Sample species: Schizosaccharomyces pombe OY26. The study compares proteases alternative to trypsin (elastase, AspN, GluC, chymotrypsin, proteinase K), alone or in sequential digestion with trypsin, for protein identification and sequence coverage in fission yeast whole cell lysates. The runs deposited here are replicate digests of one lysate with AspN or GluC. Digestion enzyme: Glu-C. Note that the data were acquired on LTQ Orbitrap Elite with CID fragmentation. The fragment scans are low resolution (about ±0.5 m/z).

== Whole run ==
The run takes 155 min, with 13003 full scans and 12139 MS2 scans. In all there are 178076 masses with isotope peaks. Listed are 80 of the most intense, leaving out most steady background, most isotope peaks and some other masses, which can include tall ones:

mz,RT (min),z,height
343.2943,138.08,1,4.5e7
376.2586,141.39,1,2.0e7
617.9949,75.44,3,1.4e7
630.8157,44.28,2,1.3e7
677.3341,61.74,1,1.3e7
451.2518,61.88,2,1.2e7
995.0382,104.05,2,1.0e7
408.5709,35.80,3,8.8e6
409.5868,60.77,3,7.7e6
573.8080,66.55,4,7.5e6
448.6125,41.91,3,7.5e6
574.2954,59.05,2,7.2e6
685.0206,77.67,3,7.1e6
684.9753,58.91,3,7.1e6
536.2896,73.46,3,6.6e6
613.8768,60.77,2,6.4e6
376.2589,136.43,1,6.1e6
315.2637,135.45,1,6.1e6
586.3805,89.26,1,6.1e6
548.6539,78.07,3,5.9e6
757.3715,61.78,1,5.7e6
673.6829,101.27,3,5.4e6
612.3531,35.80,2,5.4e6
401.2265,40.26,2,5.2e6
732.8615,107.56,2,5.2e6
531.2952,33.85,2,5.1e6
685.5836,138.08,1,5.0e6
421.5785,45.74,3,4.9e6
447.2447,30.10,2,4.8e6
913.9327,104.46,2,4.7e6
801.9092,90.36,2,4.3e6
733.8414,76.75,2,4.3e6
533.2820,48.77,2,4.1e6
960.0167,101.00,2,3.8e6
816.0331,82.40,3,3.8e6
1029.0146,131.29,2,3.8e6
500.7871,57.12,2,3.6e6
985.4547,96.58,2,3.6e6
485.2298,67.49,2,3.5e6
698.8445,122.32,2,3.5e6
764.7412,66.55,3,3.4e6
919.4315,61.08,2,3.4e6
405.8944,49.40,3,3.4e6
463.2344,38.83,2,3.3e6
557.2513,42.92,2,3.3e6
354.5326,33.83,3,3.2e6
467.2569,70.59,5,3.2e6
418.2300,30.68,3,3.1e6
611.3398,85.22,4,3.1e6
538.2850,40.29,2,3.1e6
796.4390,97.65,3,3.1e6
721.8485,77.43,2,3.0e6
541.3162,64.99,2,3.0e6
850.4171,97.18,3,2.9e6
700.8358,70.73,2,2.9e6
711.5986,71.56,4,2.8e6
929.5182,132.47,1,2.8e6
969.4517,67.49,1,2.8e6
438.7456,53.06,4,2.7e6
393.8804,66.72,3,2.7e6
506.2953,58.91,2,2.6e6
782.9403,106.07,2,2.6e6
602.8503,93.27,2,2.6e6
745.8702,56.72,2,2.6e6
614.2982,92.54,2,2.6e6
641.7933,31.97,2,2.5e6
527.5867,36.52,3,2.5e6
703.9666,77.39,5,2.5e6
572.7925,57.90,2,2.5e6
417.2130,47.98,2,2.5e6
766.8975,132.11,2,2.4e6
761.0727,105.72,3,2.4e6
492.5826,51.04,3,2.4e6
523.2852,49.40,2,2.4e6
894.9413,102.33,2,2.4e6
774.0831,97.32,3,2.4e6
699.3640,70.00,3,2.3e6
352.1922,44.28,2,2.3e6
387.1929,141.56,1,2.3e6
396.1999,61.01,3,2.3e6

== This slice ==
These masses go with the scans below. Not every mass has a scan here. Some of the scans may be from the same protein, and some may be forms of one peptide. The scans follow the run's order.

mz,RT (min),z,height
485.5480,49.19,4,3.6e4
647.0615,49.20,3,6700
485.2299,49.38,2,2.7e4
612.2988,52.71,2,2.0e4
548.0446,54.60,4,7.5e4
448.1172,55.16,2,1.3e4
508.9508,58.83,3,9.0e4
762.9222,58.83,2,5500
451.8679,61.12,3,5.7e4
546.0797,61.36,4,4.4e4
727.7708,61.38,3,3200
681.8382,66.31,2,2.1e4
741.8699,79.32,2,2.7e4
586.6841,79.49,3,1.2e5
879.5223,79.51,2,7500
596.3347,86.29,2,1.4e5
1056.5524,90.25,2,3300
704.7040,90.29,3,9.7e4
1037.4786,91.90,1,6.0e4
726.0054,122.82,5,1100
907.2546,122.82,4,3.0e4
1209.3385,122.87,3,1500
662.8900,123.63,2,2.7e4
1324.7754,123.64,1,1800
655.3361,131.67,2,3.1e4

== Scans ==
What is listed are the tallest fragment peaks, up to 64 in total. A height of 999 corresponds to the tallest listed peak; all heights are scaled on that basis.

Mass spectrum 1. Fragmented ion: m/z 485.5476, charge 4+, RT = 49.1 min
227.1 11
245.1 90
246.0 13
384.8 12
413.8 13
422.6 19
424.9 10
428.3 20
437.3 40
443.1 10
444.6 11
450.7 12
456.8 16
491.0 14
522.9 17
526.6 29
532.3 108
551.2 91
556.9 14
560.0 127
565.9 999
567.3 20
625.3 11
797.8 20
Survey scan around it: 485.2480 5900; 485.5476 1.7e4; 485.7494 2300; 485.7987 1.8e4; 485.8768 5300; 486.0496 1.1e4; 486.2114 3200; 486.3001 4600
Interpreted peaks: 245.1 is y2 +PE, 526.6 is b10++, 532.3 is b15+++, 565.9 is b16+++ +T, 551.2 is b5-H2O
Shortlist:
1) ALQKKAKVIAVSRSLTPE: 0.90

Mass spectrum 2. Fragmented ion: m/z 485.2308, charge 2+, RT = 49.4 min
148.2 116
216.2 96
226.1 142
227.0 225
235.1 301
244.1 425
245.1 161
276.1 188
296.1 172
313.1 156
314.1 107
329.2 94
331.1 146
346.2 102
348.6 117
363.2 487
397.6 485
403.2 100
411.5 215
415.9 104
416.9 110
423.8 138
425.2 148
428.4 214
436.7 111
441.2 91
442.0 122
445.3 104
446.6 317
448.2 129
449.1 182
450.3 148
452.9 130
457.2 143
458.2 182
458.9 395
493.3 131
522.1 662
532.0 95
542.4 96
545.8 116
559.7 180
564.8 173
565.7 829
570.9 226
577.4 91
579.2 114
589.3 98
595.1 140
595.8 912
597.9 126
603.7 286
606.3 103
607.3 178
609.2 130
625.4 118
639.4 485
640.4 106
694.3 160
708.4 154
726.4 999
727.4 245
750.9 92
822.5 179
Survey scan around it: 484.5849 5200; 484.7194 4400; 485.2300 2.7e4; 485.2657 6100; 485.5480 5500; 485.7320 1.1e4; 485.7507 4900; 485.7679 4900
Interpreted peaks: 148.2 is y1 +E, 276.1 is y2 +K, 363.2 is y3 +S, 639.4 is y5 +YL, 726.4 is y6 +S, 244.1 is b2 +DQ, 331.1 is b3 +S, 607.3 is b5 +YL, 694.3 is b6 +S, 822.5 is b7 +K, 346.2 is y3-NH3, 708.4 is y6-H2O, 226.1 is b2-H2O, 227.0 is b2-NH3, 313.1 is b3-H2O, 589.3 is b5-H2O, 640.4 is y5 isotope, 727.4 is y6 isotope
Shortlist:
1) DQSYLSKE: 0.99

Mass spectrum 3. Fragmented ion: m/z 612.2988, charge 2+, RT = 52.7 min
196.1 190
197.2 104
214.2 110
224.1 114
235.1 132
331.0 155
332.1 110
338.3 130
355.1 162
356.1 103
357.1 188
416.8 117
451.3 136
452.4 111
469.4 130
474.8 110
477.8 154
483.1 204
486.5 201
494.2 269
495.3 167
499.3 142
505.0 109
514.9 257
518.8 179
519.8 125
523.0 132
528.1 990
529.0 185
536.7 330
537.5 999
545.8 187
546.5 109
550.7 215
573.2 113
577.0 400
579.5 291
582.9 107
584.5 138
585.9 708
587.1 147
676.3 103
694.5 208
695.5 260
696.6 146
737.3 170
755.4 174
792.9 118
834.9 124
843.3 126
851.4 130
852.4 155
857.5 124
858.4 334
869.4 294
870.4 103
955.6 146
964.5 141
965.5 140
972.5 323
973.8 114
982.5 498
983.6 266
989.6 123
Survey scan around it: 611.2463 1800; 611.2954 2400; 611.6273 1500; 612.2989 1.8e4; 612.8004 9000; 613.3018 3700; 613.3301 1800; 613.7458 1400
Interpreted peaks: no assignments
Shortlist: none found

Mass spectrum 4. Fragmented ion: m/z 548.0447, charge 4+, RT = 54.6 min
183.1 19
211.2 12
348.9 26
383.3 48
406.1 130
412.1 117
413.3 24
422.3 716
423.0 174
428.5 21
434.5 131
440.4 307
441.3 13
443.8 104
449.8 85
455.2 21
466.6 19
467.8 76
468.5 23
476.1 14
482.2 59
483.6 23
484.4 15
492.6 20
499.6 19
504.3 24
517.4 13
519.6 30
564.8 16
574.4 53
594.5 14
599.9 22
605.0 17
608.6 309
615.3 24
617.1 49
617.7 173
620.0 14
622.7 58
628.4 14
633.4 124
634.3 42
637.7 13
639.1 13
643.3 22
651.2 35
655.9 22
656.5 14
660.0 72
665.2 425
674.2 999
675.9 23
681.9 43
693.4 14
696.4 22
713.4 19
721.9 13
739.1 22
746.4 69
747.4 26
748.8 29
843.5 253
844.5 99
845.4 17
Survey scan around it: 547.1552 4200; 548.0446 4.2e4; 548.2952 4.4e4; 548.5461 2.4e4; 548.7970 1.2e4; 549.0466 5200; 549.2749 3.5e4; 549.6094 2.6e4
Interpreted peaks: 504.3 is y4, 633.4 is y5 +E, 746.4 is y6 +I, 843.5 is y7 +P, 422.3 is y7++, 467.8 is b8++, 617.7 is b11++ +PDS, 412.1 is b11+++, 674.2 is b12++ +I, 449.8 is b12+++, 608.6 is b11-H2O++, 634.3 is y5 isotope, 747.4 is y6 isotope, 844.5 is y7 isotope
Shortlist:
1) LSKTPRNHPDSIPIEKIDE: 0.99

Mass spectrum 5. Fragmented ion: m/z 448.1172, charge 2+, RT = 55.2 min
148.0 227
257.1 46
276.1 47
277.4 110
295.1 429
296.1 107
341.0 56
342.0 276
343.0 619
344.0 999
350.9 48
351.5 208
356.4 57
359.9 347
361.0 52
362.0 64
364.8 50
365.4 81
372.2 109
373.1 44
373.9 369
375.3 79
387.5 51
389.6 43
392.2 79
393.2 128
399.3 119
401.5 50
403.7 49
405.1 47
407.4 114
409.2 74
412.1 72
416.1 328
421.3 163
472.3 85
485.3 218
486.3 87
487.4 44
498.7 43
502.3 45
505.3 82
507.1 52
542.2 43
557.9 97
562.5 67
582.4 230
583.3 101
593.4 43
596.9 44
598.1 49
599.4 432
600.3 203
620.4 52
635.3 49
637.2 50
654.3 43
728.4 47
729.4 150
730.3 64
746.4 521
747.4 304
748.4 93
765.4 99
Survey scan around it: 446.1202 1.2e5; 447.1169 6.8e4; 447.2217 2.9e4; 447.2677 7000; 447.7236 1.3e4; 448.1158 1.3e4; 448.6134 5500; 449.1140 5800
Interpreted peaks: no assignments
Shortlist: unknown

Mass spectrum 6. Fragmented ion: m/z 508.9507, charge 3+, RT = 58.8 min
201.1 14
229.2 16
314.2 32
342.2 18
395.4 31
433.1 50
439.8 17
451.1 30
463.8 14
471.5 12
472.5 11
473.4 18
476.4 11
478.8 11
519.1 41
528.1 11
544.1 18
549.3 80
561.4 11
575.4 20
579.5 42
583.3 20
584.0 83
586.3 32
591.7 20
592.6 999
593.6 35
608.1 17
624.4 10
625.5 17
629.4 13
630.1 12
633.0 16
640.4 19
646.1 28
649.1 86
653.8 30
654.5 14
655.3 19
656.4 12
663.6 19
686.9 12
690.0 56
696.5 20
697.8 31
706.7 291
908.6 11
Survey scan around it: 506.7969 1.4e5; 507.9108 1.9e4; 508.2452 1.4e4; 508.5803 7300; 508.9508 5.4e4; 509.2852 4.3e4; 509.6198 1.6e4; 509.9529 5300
Interpreted peaks: 451.1 is y7++, 592.6 is y10++ +PAD, 395.4 is y10+++, 649.1 is y11++ +I, 433.1 is y11+++, 706.7 is y12++ +D, 314.2 is a3
Shortlist:
1) [+42.0106]-ADIPADRKKIVQE: 0.99

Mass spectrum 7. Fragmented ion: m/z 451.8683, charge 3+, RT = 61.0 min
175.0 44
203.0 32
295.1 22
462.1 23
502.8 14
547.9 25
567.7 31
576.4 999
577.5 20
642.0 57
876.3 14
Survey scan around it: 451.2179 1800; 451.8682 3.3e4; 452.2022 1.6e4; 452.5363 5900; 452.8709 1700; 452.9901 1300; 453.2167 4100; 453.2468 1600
Interpreted peaks: 462.1 is y7++, 547.9 is y9++ +GD, 576.4 is y10++ +G, 642.0 is y11++ +M, 203.0 is b2 +AM, 175.0 is a2
Shortlist:
1) AMGGDTHNFFKE: 0.90

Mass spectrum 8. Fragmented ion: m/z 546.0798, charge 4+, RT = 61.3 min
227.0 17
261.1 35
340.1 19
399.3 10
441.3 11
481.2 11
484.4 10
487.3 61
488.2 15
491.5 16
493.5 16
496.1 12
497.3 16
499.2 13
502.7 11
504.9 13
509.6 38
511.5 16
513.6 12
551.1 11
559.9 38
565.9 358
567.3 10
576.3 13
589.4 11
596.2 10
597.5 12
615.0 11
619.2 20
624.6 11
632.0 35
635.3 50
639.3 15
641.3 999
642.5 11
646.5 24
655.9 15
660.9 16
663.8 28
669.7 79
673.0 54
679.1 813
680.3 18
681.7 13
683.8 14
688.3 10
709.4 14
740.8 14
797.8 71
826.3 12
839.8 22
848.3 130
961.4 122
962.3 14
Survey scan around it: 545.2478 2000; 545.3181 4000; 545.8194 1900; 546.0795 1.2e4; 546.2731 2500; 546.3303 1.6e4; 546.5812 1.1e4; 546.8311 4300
Interpreted peaks: 261.1 is y2 +LE, 487.3 is y4 +PE, 565.9 is y10++, 848.3 is b16++, 961.4 is b18++ +PE, 641.3 is b18+++, 679.1 is b19+++ +L, 488.2 is y4 isotope
Shortlist:
1) ALQKKAKVIAVSRSLTPELE: 0.90

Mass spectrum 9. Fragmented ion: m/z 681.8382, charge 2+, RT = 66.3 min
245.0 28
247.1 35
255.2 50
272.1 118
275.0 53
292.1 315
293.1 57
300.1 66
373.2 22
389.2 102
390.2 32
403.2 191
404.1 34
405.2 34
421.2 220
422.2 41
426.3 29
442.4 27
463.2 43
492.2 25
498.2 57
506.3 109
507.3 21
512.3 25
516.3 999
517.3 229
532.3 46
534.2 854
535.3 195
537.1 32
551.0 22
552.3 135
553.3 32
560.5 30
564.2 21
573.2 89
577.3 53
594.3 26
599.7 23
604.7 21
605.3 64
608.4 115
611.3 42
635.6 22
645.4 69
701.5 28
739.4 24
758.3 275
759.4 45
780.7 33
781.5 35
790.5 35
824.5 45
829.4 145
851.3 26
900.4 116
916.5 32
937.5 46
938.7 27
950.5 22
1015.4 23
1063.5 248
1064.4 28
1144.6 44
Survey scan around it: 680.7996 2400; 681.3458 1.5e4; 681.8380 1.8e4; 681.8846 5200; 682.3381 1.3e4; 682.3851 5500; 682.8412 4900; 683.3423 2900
Interpreted peaks: 573.2 is y5, 758.3 is y7 +GK, 829.4 is y8 +A, 900.4 is y9 +A, 1063.5 is y10 +Y, 532.3 is y10++, 300.1 is b2 +WI, 463.2 is b3 +Y, 534.2 is b4 +A, 605.3 is b5 +A, 790.5 is b7 +GK, 1015.4 is b9 +PQ, 1144.6 is b10 +E, 608.4 is b11++ +A, 516.3 is b4-H2O, 272.1 is a2, 506.3 is a4, 577.3 is a5, 517.3 is b4-H2O isotope, 535.3 is b4 isotope, 759.4 is y7 isotope, 1064.4 is y10 isotope
Shortlist:
1) WIYAAGKPQEAE: 0.99

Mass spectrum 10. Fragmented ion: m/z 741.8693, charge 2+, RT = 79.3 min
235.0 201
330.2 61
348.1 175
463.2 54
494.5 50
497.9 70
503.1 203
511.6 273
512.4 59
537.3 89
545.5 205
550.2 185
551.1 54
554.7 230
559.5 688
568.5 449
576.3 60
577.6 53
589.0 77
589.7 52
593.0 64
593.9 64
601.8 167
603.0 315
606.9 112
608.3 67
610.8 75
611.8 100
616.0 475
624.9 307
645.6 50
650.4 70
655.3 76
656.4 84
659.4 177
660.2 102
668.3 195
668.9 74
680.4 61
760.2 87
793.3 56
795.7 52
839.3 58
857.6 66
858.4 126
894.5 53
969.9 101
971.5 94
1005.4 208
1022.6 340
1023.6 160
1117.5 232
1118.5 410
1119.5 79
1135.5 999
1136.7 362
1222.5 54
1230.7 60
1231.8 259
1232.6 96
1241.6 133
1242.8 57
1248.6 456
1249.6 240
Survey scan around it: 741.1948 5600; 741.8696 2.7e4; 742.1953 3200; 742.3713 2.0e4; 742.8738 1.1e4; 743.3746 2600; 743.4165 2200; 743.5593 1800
Interpreted peaks: 235.0 is y2 +SE, 348.1 is y3 +I, 608.3 is y5 +FI, 1241.6 is y11, 760.2 is b7, 1022.6 is b9 +DF, 1135.5 is b10 +I, 568.5 is b10++, 1248.6 is b11 +I, 624.9 is b11++, 668.3 is b12++ +S, 330.2 is y3-H2O, 655.3 is b6-H2O, 858.4 is b8-NH3, 1005.4 is b9-NH3, 1117.5 is b10-H2O, 1118.5 is b10-NH3, 1230.7 is b11-H2O, 1023.6 is b9 isotope, 1119.5 is b10-NH3 isotope, 1242.8 is y11 isotope, 1249.6 is b11 isotope
Shortlist:
1) QITKSDSDFIISE: 0.99

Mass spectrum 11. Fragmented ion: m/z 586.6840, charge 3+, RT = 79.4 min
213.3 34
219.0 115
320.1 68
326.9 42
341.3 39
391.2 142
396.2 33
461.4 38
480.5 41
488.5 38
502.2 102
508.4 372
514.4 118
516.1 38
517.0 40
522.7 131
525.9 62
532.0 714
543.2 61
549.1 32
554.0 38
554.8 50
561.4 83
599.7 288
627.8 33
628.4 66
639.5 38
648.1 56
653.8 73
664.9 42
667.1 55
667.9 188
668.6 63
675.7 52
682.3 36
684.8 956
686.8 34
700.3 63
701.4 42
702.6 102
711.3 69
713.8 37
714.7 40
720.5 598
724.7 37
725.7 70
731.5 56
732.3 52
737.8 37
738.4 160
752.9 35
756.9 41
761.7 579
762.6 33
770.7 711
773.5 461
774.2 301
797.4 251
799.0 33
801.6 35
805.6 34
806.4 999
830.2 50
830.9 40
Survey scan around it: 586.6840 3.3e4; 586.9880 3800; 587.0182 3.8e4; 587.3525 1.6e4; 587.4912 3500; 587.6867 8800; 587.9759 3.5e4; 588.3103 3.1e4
Interpreted peaks: 219.0 is y2 +AE, 320.1 is y3 +T, 391.2 is y4 +A, 561.4 is y6 +GL, 731.5 is y8 +GI, 341.3 is b3 +KVI, 599.7 is b12++, 684.8 is b14++ +GL, 770.7 is b16++ +AT, 806.4 is b17++ +A, 761.7 is b16-H2O++, 514.4 is b10++ or b16+++, 797.4 is b17-H2O++ or b17-NH3++
Shortlist:
1) KVILLTGSSKGIGLATAE: 0.99

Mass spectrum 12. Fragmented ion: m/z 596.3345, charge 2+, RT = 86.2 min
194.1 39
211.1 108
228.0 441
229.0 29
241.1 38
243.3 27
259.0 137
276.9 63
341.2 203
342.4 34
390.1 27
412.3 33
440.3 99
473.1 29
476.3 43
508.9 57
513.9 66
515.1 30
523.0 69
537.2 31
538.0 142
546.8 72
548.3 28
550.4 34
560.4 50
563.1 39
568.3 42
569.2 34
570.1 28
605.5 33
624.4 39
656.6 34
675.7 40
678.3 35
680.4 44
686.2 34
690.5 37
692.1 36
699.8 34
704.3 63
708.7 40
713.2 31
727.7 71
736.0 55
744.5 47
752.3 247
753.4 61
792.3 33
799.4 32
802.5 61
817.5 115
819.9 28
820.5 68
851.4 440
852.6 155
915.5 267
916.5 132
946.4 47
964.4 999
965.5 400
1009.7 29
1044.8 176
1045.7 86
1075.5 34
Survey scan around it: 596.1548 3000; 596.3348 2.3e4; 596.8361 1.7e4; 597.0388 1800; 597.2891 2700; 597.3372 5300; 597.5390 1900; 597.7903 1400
Interpreted peaks: 276.9 is y2 +EE, 390.1 is y3 +L, 537.2 is y4 +F, 752.3 is y6 +KS, 851.4 is y7 +V, 964.4 is y8 +I, 546.8 is y9++ +Q, 228.0 is b2 +VQ, 341.2 is b3 +I, 440.3 is b4 +V, 568.3 is b5 +K, 802.5 is b7 +SF, 915.5 is b8 +L, 259.0 is y2-H2O, 946.4 is y8-H2O, 1075.5 is y9-NH3, 211.1 is b2-NH3, 550.4 is b5-H2O, 412.3 is a4, 753.4 is y6 isotope, 916.5 is b8 isotope, 965.5 is y8 isotope
Shortlist:
1) VQIVKSFLEE: 0.99

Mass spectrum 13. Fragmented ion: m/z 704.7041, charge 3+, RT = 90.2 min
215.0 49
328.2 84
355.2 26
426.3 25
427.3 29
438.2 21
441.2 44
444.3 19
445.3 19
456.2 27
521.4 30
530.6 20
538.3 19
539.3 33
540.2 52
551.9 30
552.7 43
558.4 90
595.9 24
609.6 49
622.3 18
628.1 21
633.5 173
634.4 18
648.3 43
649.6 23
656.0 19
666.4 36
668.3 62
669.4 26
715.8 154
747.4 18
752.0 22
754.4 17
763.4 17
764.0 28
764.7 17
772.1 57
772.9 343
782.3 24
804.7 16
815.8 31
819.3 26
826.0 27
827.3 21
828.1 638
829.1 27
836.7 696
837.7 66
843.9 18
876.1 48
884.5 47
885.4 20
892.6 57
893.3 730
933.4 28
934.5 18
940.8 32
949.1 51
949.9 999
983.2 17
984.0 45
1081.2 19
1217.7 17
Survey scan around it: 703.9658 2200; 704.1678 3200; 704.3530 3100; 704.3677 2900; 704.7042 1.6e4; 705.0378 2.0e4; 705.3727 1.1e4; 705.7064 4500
Interpreted peaks: 648.3 is y6, 884.5 is y8 +HV, 1217.7 is y11 +SFV, 715.8 is y13++ +PD, 836.7 is y15++ +QN, 558.4 is y15+++, 893.3 is y16++ +I, 949.9 is y17++ +L, 633.5 is y17+++, 215.0 is b2 +TL, 328.2 is b3 +L, 441.2 is b4 +I, 666.4 is b6-NH3, 885.4 is y8 isotope
Shortlist:
1) TLLIQNPDSFVHVKGDVTE: 0.99

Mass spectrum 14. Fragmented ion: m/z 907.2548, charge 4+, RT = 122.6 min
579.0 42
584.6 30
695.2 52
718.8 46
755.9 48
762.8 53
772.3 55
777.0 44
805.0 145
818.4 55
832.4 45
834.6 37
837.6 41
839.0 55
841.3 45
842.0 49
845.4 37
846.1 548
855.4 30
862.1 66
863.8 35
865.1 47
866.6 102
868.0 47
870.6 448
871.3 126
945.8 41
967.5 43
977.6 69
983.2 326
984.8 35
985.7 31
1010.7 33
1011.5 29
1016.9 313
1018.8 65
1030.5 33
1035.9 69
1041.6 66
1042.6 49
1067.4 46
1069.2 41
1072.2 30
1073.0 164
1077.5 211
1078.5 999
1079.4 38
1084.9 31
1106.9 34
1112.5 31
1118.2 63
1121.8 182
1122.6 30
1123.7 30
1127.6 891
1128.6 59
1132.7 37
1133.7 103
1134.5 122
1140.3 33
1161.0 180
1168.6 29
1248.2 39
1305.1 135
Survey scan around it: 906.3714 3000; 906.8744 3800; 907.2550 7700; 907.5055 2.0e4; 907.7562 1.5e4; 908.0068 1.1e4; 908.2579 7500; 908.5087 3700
Interpreted peaks: 1132.7 is y10, 1123.7 is b11, 1077.5 is b21++, 1133.7 is b22++ +L, 1305.1 is b25++ +NNN, 983.2 is b28+++ +PKL, 1016.9 is b29+++ +T, 1078.5 is b31+++ +GQ, 1127.6 is b32+++ +F, 870.6 is b25+++ or a9
Shortlist:
1) LKTSGQLVAPQDIAKALSFLALNNNPKLTGQFVE: 0.90

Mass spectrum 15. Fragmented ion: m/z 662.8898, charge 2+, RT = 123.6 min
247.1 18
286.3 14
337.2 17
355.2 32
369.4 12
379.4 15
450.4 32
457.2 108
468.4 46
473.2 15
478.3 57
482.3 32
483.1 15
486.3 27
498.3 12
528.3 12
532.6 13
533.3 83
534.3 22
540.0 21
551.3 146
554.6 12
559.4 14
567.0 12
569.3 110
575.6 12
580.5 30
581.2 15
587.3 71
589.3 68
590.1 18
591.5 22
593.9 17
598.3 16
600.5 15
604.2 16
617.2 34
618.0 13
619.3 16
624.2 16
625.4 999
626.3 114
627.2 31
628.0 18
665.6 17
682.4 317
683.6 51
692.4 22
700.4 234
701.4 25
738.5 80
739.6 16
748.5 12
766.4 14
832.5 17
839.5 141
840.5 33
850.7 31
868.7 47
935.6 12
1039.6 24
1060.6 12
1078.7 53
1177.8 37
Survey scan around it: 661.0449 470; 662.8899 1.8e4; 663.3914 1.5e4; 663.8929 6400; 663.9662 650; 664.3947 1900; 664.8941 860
Interpreted peaks: 457.2 is y4, 625.4 is y6 +PA, 738.5 is y7 +I, 839.5 is y8 +T, 1039.6 is y10 +SI, 486.3 is b5, 587.3 is b6 +T, 700.4 is b7 +I, 868.7 is b9 +PA, 1078.7 is b11 +PL, 1177.8 is b12 +V, 355.2 is b4-H2O, 569.3 is b6-H2O, 682.4 is b7-H2O, 626.3 is y6 isotope, 701.4 is b7 isotope, 739.6 is y7 isotope
Shortlist:
1) TAISITIPAPLVE: 0.99

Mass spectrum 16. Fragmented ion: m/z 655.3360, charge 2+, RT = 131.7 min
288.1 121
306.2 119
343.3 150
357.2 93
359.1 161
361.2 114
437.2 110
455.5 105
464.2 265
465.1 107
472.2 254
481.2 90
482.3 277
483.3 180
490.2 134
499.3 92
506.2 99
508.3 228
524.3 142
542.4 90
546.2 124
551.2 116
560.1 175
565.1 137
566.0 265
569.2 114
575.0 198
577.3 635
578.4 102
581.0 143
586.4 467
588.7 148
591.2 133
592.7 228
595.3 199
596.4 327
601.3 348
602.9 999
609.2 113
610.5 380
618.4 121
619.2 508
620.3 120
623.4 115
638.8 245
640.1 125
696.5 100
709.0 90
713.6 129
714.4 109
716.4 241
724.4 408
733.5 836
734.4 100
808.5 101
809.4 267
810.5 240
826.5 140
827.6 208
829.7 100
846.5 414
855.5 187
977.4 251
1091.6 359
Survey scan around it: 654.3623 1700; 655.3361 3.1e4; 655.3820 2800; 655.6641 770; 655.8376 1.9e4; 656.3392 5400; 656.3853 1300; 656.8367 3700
Interpreted peaks: 464.2 is y4, 577.3 is y5 +L, 724.4 is y6 +F, 855.5 is y7 +M, 586.4 is b5, 733.5 is b6 +F, 846.5 is b7 +L, 977.4 is b8 +M, 1091.6 is b9 +N, 716.4 is b6-NH3, 465.1 is y4 isotope, 578.4 is y5 isotope, 734.4 is b6 isotope
Shortlist:
1) VNLQMFLMNIS: 0.99

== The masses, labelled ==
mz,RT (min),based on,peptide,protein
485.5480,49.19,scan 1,ALQKKAKVIAVSRSLTPE,SPBC30D10.05c
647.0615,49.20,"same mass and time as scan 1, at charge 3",ALQKKAKVIAVSRSLTPE,SPBC30D10.05c
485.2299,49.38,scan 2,DQSYLSKE,ptr2
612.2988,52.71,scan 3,not assigned,-
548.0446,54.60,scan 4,LSKTPRNHPDSIPIEKIDE,SPBC800.12c
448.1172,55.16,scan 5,not assigned,-
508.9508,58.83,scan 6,[+42.0106]-ADIPADRKKIVQE,SPBC365.01
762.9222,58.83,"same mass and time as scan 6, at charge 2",[+42.0106]-ADIPADRKKIVQE,SPBC365.01
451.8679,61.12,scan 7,AMGGDTHNFFKE,SPBC30D10.05c
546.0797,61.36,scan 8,ALQKKAKVIAVSRSLTPELE,SPBC30D10.05c
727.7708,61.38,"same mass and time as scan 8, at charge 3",ALQKKAKVIAVSRSLTPELE,SPBC30D10.05c
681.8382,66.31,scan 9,WIYAAGKPQEAE,SPBC365.01
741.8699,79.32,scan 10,QITKSDSDFIISE,ptr2
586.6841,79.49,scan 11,KVILLTGSSKGIGLATAE,SPBC30D10.05c
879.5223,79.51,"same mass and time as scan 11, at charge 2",KVILLTGSSKGIGLATAE,SPBC30D10.05c
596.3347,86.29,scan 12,VQIVKSFLEE,SPBC800.12c
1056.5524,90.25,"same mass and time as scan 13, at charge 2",TLLIQNPDSFVHVKGDVTE,SPBC30D10.05c
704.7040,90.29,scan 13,TLLIQNPDSFVHVKGDVTE,SPBC30D10.05c
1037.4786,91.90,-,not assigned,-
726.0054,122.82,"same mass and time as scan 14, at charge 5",LKTSGQLVAPQDIAKALSFLALNNNPKLTGQFVE,SPBC30D10.05c
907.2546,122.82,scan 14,LKTSGQLVAPQDIAKALSFLALNNNPKLTGQFVE,SPBC30D10.05c
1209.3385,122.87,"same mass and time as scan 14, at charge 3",LKTSGQLVAPQDIAKALSFLALNNNPKLTGQFVE,SPBC30D10.05c
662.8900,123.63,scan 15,TAISITIPAPLVE,SPBC800.12c
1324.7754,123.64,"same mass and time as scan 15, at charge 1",TAISITIPAPLVE,SPBC800.12c
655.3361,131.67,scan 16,VNLQMFLMNIS,SPBC800.12c

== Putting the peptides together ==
- Scans 1, 7, 8, 11, 13 and 14: 6 peptides of Uncharacterized oxidoreductase C30D10.05c (SPBC30D10.05c, O14351). These scans cover residues 7-63 and 197-242 of its 247 residues.
- Scans 2 and 10: 2 peptides of Probable peptide transporter ptr2 (ptr2, Q9P380). These scans cover residues 7-27 of its 618 residues.
- Scans 4, 12, 15 and 16: 4 peptides of Uncharacterized ubiquitin-like protein C800.12c (SPBC800.12c, Q9HGL0). These scans cover residues 4-45 and 127-137 of its 137 residues.
- Scans 6 and 9: 2 peptides of CRAL-TRIO domain-containing protein C365.01 (SPBC365.01, Q9UUC2). These scans cover residues 2-14 and 299-310 of its 355 residues.